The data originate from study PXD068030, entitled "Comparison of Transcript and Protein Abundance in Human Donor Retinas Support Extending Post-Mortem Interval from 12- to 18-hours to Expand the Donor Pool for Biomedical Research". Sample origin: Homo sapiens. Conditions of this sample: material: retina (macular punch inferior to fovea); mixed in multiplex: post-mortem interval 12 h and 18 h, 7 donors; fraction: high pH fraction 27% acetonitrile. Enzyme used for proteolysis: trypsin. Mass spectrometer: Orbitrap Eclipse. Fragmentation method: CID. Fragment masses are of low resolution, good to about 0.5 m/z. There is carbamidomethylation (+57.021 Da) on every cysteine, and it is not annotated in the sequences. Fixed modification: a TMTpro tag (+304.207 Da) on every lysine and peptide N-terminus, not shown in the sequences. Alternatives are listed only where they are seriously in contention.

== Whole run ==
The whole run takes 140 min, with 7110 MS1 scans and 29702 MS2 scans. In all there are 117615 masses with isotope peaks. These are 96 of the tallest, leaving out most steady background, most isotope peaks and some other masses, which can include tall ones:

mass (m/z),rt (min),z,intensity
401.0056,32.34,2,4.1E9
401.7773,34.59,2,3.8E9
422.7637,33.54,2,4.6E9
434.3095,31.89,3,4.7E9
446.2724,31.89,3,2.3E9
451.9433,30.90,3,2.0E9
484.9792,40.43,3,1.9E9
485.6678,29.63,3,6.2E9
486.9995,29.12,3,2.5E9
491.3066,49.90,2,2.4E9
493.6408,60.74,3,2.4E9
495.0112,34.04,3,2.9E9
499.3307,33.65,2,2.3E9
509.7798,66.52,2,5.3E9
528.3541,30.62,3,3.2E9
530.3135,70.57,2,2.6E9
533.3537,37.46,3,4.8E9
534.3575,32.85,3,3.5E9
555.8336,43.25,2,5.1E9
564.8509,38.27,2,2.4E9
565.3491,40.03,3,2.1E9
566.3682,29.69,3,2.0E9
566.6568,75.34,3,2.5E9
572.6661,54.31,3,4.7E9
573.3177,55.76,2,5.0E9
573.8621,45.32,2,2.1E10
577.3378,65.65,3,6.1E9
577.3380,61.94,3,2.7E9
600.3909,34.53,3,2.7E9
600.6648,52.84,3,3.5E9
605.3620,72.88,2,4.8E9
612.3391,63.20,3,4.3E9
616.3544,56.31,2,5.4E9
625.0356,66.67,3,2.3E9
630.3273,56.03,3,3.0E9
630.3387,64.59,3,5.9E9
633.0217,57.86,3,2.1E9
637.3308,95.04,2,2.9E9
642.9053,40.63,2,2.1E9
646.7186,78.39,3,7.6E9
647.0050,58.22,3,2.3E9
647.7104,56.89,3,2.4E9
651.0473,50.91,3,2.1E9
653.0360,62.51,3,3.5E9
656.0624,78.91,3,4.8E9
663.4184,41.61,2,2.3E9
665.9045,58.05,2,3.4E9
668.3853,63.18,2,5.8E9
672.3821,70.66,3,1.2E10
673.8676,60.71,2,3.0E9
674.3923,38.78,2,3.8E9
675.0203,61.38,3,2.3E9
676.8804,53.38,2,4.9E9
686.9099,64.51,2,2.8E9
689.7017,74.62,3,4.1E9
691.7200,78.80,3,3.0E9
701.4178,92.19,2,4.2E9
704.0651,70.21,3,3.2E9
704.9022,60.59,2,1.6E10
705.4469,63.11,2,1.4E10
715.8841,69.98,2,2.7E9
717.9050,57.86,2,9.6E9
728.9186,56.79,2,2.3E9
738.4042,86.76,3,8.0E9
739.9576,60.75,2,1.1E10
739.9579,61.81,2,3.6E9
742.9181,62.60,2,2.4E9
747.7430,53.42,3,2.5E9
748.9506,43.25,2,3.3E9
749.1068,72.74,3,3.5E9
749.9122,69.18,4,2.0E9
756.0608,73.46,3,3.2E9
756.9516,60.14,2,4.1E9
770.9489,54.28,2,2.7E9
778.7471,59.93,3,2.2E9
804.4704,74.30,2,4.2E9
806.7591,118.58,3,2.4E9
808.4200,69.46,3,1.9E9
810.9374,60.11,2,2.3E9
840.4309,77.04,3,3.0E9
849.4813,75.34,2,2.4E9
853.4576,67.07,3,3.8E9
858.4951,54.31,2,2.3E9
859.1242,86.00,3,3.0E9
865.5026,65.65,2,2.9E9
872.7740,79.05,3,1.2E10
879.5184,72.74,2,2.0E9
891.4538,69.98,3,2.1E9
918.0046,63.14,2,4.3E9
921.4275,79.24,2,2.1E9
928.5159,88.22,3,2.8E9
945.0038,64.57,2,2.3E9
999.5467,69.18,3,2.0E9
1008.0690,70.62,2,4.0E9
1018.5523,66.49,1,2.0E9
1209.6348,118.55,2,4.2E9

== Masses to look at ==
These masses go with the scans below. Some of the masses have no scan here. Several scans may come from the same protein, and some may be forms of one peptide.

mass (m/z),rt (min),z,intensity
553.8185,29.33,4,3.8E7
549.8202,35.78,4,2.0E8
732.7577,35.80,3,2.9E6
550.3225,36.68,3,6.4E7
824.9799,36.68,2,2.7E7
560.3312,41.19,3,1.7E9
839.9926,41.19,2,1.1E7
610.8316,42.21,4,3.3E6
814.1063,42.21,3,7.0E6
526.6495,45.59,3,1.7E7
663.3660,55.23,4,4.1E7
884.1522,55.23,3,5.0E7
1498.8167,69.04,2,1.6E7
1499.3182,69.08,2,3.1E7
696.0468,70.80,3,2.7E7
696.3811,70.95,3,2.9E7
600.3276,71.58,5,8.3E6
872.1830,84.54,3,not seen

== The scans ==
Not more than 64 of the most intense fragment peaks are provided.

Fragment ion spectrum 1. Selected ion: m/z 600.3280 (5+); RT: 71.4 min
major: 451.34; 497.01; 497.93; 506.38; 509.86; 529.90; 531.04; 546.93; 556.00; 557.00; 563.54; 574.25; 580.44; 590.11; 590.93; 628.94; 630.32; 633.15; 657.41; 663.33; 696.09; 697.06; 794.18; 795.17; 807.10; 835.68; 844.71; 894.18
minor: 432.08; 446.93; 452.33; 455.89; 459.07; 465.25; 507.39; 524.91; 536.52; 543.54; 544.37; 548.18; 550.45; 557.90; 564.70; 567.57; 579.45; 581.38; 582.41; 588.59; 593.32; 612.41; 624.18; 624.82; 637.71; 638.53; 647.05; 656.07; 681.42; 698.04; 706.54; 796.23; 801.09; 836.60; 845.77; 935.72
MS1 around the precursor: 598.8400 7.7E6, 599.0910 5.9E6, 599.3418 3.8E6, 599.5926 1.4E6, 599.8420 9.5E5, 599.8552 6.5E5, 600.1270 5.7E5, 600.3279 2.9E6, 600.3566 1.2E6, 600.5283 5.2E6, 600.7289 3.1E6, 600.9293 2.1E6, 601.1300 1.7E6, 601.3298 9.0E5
Identified fragments: y1 = 451.34, y2 = 580.44, y3 = 681.42, y6++ = 506.38, y10++ = 706.54, b7++ = 590.93, b9++ = 696.09, b11++ = 794.18, b13++ = 894.18, y3-H2O = 663.33, y1 isotope = 452.33, y2 isotope = 581.38
Putative IDs:
- EIYFHGEPIPVTVTVTN[Deamidated]NTEK (low)
- EIYFHGEPIPVTVTVTNN[Deamidated]TEK (low)
Source protein: S-arrestin (SAG, P10523)

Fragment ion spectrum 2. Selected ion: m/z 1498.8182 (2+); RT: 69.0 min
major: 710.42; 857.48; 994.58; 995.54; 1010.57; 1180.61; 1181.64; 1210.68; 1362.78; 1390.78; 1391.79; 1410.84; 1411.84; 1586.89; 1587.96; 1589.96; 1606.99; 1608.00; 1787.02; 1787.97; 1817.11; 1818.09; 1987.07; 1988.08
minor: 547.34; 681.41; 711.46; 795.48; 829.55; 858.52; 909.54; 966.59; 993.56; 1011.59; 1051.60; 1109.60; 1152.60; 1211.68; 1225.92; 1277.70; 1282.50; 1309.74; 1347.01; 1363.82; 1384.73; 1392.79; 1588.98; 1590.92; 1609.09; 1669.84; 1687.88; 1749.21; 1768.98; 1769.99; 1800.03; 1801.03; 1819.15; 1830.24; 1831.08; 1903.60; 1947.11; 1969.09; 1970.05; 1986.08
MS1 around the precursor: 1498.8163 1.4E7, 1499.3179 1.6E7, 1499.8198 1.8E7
Identified fragments: y3 = 681.41, y4 = 795.48, y5 = 909.54, y6 = 1010.57, y7 = 1109.60, y8 = 1210.68, y9 = 1309.74, y10 = 1410.84, y12 = 1606.99, y14 = 1817.11, y19++ = 1225.92, y20++ = 1282.50, b2 = 547.34, b3 = 710.42, b4 = 857.48, b5 = 994.58, b6 = 1051.60, b7 = 1180.61, b8 = 1277.70, b9 = 1390.78, b11 = 1586.89, b12 = 1687.88, b13 = 1787.02, b15 = 1987.07, y6-NH3 = 993.56, y12-NH3 = 1589.96, y14-NH3 = 1800.03, y16-NH3 = 1986.08, b12-H2O = 1669.84, b13-H2O = 1768.98, b15-H2O = 1969.09, a4 = 829.55, a5 = 966.59, a7 = 1152.60, a9 = 1362.78, b3 isotope = 711.46, b4 isotope = 858.52, b5 isotope = 995.54, y6 isotope = 1011.59, b7 isotope = 1181.64, y8 isotope = 1211.68, b9 isotope = 1391.79, y10 isotope = 1411.84, b11 isotope = 1587.96, y12-NH3 isotope = 1590.92, y12 isotope = 1608.00, b13 isotope = 1787.97, y14-NH3 isotope = 1801.03, y14 isotope = 1818.09, b15-H2O isotope = 1970.05, b15 isotope = 1988.08
Putative IDs:
- EIYFHGEPIPVTVTVTNNTEK (high)
Source protein: S-arrestin (SAG, P10523)

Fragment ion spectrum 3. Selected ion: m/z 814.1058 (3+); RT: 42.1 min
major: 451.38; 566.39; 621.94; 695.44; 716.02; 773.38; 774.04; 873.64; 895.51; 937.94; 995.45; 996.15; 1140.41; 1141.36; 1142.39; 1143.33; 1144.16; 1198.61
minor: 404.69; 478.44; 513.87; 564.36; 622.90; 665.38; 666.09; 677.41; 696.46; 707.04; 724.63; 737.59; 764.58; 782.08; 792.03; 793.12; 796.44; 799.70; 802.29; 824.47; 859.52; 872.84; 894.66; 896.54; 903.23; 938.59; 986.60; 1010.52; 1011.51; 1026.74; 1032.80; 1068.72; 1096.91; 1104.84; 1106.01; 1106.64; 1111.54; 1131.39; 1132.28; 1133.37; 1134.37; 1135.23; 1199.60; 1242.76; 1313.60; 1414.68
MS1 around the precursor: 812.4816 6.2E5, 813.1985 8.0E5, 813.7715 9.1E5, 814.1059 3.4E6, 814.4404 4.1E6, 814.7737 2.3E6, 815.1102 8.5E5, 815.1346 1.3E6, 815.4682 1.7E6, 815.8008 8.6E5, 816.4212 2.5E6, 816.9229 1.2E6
Identified fragments: y1 = 451.38, y2 = 566.39, y3 = 695.44, y4 = 824.47, y5 = 895.51, y6 = 1010.52, y7 = 1111.54, y8 = 1198.61, y9 = 1313.60, y10 = 1414.68, b1 = 737.59, b3++ = 478.44, b4 = 1026.74, b4++ = 513.87, b5++ = 564.36, b6 = 1242.76, b6++ = 621.94, b7++ = 665.38, b8++ = 716.02, b9++ = 773.38, b11++ = 873.64, b12++ = 937.94, b13++ = 995.45, y3-H2O = 677.41, b8-H2O++ = 707.04, b9-H2O++ = 764.58, b13-H2O++ = 986.60, y3 isotope = 696.46, y5 isotope = 896.54, y6 isotope = 1011.51, y8 isotope = 1199.60
Putative IDs:
- KAFATDSTDAEEDK (high)
Source protein: S-arrestin (SAG, P10523)

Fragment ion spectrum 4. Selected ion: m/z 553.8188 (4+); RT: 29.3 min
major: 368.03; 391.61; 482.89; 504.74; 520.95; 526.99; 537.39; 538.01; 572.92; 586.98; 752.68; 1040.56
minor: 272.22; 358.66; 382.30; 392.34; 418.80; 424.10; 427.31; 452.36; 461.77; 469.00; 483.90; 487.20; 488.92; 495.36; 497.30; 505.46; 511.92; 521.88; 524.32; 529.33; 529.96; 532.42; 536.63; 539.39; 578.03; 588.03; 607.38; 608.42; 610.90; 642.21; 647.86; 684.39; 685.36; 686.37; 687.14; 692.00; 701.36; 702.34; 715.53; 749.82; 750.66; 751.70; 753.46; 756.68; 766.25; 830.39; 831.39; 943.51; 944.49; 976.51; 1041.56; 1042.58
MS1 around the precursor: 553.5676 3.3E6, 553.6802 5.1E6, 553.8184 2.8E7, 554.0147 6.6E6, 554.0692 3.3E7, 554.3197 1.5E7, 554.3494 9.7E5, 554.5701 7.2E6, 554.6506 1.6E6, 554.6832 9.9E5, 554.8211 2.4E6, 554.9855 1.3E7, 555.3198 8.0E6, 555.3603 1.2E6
Identified fragments: y2 = 272.22, y4 = 497.30, y6 = 701.36, y7 = 830.39, y8 = 943.51, y9 = 1040.56, y9++ = 520.95, b3++ = 482.89, b5++ = 586.98, b7++ = 692.00, b7+++ = 461.77, b8++ = 756.68, b8+++ = 504.74, b10+++ = 572.92, y5-NH3 = 537.39, y6 isotope = 702.34, y7 isotope = 831.39, y9 isotope = 1041.56
Putative IDs:
- KVQHAPLEM[Oxidation]GPQPR (high)
Source protein: S-arrestin (SAG, P10523)

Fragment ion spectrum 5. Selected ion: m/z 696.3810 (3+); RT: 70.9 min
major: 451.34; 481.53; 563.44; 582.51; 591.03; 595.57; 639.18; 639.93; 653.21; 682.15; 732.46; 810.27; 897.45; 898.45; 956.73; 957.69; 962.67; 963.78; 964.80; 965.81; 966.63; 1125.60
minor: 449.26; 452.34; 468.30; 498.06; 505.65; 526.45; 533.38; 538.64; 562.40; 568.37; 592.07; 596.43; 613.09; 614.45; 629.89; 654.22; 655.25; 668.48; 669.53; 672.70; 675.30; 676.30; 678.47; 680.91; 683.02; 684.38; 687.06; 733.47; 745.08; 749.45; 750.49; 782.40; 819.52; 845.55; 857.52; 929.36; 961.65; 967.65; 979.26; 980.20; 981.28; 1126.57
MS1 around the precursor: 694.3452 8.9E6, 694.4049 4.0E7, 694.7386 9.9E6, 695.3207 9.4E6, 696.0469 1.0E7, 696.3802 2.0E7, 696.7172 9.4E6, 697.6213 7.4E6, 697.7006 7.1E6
Identified fragments: y6 = 749.45, y8 = 961.65, y8++ = 481.53, y10++ = 595.57, y14++ = 810.27, b1 = 468.30, b4 = 782.40, b5 = 897.45, b7 = 1125.60, b7++ = 563.44, b14++ = 956.73, y4-NH3 = 562.40, y6-NH3 = 732.46, y7-NH3 = 845.55, y11++ or b3 = 653.21, y6-NH3 isotope = 733.47, b5 isotope = 898.45, b7 isotope = 1126.57
Putative IDs:
- YGQEDIDVIGLTFRR selected as M+1 (high)
Source protein: S-arrestin (SAG, P10523)

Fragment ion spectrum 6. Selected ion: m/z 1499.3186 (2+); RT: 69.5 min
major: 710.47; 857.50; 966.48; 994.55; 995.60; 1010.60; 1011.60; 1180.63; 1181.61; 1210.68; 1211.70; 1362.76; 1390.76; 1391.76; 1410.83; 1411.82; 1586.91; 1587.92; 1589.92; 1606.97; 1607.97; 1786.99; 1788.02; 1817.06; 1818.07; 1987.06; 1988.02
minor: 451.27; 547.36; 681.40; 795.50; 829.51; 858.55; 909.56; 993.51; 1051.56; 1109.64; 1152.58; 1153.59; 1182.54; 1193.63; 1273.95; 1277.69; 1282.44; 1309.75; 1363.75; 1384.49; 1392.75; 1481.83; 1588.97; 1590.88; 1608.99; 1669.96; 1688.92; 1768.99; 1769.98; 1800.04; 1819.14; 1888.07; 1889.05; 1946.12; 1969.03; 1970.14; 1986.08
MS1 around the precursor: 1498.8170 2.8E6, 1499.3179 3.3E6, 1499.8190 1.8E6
Identified fragments: y1 = 451.27, y3 = 681.40, y4 = 795.50, y5 = 909.56, y6 = 1010.60, y7 = 1109.64, y8 = 1210.68, y9 = 1309.75, y10 = 1410.83, y12 = 1606.97, y14 = 1817.06, y15 = 1946.12, y20++ = 1282.44, b2 = 547.36, b3 = 710.47, b4 = 857.50, b5 = 994.55, b6 = 1051.56, b7 = 1180.63, b8 = 1277.69, b9 = 1390.76, b11 = 1586.91, b13 = 1786.99, b14 = 1888.07, b15 = 1987.06, y6-NH3 = 993.51, y8-NH3 = 1193.63, y12-NH3 = 1589.92, y14-NH3 = 1800.04, y16-NH3 = 1986.08, b12-H2O = 1669.96, b13-H2O = 1768.99, b15-H2O = 1969.03, a4 = 829.51, a5 = 966.48, a7 = 1152.58, a9 = 1362.76, b4 isotope = 858.55, b5 isotope = 995.60, y6 isotope = 1011.60, b7 isotope = 1181.61, y8 isotope = 1211.70, b9 isotope = 1391.76, y10 isotope = 1411.82, b11 isotope = 1587.92, y12-NH3 isotope = 1590.88, y12 isotope = 1607.97, b13-H2O isotope = 1769.98, b13 isotope = 1788.02, y14 isotope = 1818.07, b14 isotope = 1889.05, b15-H2O isotope = 1970.14, b15 isotope = 1988.02
Putative IDs:
- EIYFHGEPIPVTVTVTNNTEK selected as M+1 (high)
Source protein: S-arrestin (SAG, P10523)

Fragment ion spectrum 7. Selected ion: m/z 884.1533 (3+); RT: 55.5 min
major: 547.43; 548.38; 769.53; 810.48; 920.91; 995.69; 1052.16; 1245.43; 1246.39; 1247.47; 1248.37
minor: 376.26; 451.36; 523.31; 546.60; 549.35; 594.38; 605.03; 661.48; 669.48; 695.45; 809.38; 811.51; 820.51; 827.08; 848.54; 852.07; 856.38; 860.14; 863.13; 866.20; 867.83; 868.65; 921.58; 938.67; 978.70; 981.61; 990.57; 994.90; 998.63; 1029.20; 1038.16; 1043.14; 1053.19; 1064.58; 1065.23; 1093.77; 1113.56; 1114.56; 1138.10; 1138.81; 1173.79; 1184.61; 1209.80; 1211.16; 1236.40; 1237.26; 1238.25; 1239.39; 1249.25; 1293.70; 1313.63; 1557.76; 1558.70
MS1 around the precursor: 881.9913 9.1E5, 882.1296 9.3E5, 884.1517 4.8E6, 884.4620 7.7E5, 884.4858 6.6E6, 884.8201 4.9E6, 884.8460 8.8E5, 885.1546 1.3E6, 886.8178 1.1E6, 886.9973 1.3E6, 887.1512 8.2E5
Identified fragments: y1 = 451.36, y2 = 548.38, y3 = 661.48, y4 = 1093.77, y4++ = 547.43, y5++ = 605.03, y6++ = 669.48, y8++ = 769.53, y9++ = 827.08, y11++ = 920.91, y12++ = 978.70, y13++ = 1029.20, y14++ = 1064.58, y15++ = 1138.10, b1 = 376.26, b2 = 523.31, b3 = 594.38, b4 = 695.45, b5 = 810.48, b7 = 998.63, b8 = 1113.56, b9 = 1184.61, b10 = 1313.63, b12 = 1557.76, b13++ = 995.69, b14++ = 1052.16, y2 isotope = 549.35, b5 isotope = 811.51, b8 isotope = 1114.56, b12 isotope = 1558.70
Putative IDs:
- AFATDSTDAEEDKIPK (high)
Source protein: S-arrestin (SAG, P10523)

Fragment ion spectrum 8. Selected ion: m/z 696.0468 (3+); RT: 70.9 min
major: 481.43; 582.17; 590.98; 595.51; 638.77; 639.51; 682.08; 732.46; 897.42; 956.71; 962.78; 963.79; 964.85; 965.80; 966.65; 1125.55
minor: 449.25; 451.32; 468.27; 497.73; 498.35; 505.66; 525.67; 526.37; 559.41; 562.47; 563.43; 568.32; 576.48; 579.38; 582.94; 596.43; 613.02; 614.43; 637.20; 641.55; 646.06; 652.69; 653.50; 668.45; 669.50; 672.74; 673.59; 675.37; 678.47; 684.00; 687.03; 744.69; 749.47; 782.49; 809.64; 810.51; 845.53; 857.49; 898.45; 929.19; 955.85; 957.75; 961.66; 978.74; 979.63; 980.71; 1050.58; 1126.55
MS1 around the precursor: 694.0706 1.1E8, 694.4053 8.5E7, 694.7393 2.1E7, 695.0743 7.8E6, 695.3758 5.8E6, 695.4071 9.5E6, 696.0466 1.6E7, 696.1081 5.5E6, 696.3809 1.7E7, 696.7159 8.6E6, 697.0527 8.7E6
Identified fragments: y4 = 579.38, y6 = 749.47, y8 = 961.66, y8++ = 481.43, y10++ = 595.51, y11++ = 652.69, b1 = 468.27, b4 = 782.49, b5 = 897.42, b7 = 1125.55, b7++ = 563.43, b8++ = 613.02, b14++ = 956.71, y5-NH3 = 675.37, y6-NH3 = 732.46, y7-NH3 = 845.53, b5 isotope = 898.45, b7 isotope = 1126.55
Putative IDs:
- YGQEDIDVIGLTFRR (high)
Source protein: S-arrestin (SAG, P10523)

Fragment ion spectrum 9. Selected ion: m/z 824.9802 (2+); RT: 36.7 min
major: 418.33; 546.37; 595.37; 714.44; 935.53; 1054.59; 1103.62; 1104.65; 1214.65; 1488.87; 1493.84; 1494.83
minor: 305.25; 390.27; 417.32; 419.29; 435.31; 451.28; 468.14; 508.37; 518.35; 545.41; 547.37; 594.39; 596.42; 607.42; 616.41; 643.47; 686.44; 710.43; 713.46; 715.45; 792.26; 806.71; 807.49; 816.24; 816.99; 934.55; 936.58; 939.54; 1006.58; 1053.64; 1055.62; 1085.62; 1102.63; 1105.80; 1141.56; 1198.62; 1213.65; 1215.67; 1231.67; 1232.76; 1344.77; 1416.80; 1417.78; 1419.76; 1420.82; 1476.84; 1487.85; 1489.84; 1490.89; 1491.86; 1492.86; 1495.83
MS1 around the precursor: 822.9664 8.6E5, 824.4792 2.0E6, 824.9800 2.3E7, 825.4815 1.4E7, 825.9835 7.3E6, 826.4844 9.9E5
Identified fragments: y1 = 451.28, y2 = 508.37, y3 = 595.37, y4 = 710.43, y6 = 935.53, y7 = 1006.58, y8 = 1103.62, y9 = 1231.67, y9++ = 616.41, b1 = 418.33, b2 = 546.37, b3 = 643.47, b4 = 714.44, b6 = 939.54, b7 = 1054.59, b8 = 1141.56, b9 = 1198.62, y8-H2O = 1085.62, y9-H2O = 1213.65, y9-NH3 = 1214.65, y9-H2O++ = 607.42, a1 = 390.27, a2 = 518.35, a4 = 686.44, b1 isotope = 419.29, b2 isotope = 547.37, y3 isotope = 596.42, b4 isotope = 715.45, y6 isotope = 936.58, b7 isotope = 1055.62, y8 isotope = 1104.65, y9-NH3 isotope = 1215.67, y9 isotope = 1232.76
Putative IDs:
- LQPAPQDSGK (high)
Source protein: S-arrestin (SAG, P10523)

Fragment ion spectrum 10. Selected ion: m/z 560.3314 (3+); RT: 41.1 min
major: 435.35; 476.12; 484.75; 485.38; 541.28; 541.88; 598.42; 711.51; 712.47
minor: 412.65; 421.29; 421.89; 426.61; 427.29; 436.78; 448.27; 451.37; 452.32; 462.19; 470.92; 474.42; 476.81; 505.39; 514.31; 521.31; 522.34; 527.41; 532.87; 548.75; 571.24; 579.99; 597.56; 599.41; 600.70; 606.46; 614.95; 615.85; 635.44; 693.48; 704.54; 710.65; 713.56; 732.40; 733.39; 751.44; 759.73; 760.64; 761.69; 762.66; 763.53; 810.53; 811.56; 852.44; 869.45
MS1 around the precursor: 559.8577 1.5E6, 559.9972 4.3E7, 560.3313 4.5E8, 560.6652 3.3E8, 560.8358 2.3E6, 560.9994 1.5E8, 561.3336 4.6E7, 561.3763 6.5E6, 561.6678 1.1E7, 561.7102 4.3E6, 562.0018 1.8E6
Identified fragments: y1 = 451.37, y2 = 598.42, y3 = 711.51, y4 = 810.53, y5++ = 474.42, y7++ = 579.99, b2 = 521.31, b4 = 732.40, b5 = 869.45, b5++ = 435.35, b6++ = 484.75, b7++ = 541.28, b8++ = 614.95, y1 isotope = 452.32, b2 isotope = 522.34, y2 isotope = 599.41, y3 isotope = 712.47, b4 isotope = 733.39, y4 isotope = 811.56
Putative IDs:
- SEPNHVIFK (high)
Source protein: S-arrestin (SAG, P10523)

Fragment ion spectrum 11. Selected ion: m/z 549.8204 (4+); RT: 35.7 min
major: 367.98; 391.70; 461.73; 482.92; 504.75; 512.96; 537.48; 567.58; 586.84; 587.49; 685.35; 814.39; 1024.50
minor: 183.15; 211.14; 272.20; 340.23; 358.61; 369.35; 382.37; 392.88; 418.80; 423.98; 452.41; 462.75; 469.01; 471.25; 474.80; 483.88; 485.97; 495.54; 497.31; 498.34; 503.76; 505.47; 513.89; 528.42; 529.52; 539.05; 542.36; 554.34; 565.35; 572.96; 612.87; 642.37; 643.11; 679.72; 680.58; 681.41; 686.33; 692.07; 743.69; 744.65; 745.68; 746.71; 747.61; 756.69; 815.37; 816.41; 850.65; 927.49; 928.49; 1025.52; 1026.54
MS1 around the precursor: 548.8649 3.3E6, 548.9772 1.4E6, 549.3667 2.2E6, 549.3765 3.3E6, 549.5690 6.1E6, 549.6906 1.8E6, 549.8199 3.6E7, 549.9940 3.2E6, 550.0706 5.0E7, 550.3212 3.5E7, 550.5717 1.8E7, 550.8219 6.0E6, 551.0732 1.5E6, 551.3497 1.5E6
Relative to scan 4, the neutral mass is about 15.99 Da lighter. Shared peaks include scan 4's b3++, b5++, b7+++, b8++, b8+++, y2 and y4. Moved by the same mass, divided by the ion's charge: that scan's b10+++ to 567.58, y6 to 685.35, y7 to 814.39, y8 to 927.49, y9 to 1024.50.
Identified fragments: y2 = 272.20, y4 = 497.31, y5 = 554.34, y6 = 685.35, y7 = 814.39, y8 = 927.49, y9 = 1024.50, y9++ = 512.96, b3++ = 482.92, b5++ = 586.84, b7+++ = 461.73, b8++ = 756.69, b8+++ = 504.75, b10++ = 850.65, b10+++ = 567.58, y5-NH3 = 537.48, y4 isotope = 498.34, y6 isotope = 686.33, y7 isotope = 815.37, y8 isotope = 928.49, y9 isotope = 1025.52
Putative IDs:
- KVQHAPLEMGPQPR (high)
Source protein: S-arrestin (SAG, P10523)

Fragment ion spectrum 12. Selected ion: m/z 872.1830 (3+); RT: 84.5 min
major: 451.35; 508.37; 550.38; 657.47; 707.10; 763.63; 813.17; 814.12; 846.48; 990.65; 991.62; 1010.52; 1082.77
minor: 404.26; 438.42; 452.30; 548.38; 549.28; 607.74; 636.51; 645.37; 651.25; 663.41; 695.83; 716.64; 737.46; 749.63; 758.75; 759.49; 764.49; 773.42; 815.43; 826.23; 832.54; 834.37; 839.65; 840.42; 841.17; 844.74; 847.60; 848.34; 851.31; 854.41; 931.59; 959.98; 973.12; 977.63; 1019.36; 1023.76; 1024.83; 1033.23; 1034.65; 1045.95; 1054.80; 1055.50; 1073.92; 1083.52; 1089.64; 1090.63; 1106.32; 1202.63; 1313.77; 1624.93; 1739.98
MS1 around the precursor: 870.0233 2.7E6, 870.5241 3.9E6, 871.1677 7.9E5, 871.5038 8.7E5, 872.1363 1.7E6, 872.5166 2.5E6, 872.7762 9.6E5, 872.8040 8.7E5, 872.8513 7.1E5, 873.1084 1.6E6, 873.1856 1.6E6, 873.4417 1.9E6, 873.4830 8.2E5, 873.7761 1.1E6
Identified fragments: y1 = 451.35, y2 = 550.38, y3 = 663.41, y5++ = 438.42, y6 = 990.65, y7 = 1089.64, y8 = 1202.63, y9++ = 651.25, y18++ = 1106.32, b1 = 404.26, b5 = 846.48, b9++ = 607.74, b10 = 1313.77, b10++ = 657.47, b11++ = 707.10, b12++ = 763.63, b13 = 1624.93, b13++ = 813.17, b14 = 1739.98, b17++ = 1033.23, b18++ = 1082.77, y3-H2O = 645.37, y1 isotope = 452.30, b5 isotope = 847.60, y6 isotope = 991.62, y7 isotope = 1090.63
Putative IDs:
- VSQVQPVDGVVLVDPDLVK (high)
Source protein: S-arrestin (SAG, P10523)

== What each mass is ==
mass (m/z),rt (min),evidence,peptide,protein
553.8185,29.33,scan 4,KVQHAPLEM[Oxidation]GPQPR,SAG
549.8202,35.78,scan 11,KVQHAPLEMGPQPR,SAG
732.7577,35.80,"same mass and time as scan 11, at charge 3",KVQHAPLEMGPQPR,SAG
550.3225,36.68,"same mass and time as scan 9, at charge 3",LQPAPQDSGK,SAG
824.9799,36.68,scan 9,LQPAPQDSGK,SAG
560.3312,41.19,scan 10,SEPNHVIFK,SAG
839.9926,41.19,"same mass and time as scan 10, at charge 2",SEPNHVIFK,SAG
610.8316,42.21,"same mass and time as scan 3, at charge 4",KAFATDSTDAEEDK,SAG
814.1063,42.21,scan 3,KAFATDSTDAEEDK,SAG
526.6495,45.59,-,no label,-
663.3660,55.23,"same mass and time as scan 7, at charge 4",AFATDSTDAEEDKIPK,SAG
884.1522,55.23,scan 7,AFATDSTDAEEDKIPK,SAG
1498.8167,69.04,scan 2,EIYFHGEPIPVTVTVTNNTEK,SAG
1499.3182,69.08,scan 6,EIYFHGEPIPVTVTVTNNTEK selected as M+1,SAG
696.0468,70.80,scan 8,YGQEDIDVIGLTFRR,SAG
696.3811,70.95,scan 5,YGQEDIDVIGLTFRR selected as M+1,SAG
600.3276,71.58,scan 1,EIYFHGEPIPVTVTVTN[Deamidated]NTEK (site uncertain),SAG
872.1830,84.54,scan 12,VSQVQPVDGVVLVDPDLVK,SAG

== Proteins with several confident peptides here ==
- Scans 1, 2, 3, 4, 5, 6, 7, 8, 9, 10, 11 and 12: 8 peptides of S-arrestin (SAG, P10523). These scans cover residues 10-18, 39-57, 71-85, 136-145, 154-170, 180-193 and 216-236 of its 405 residues.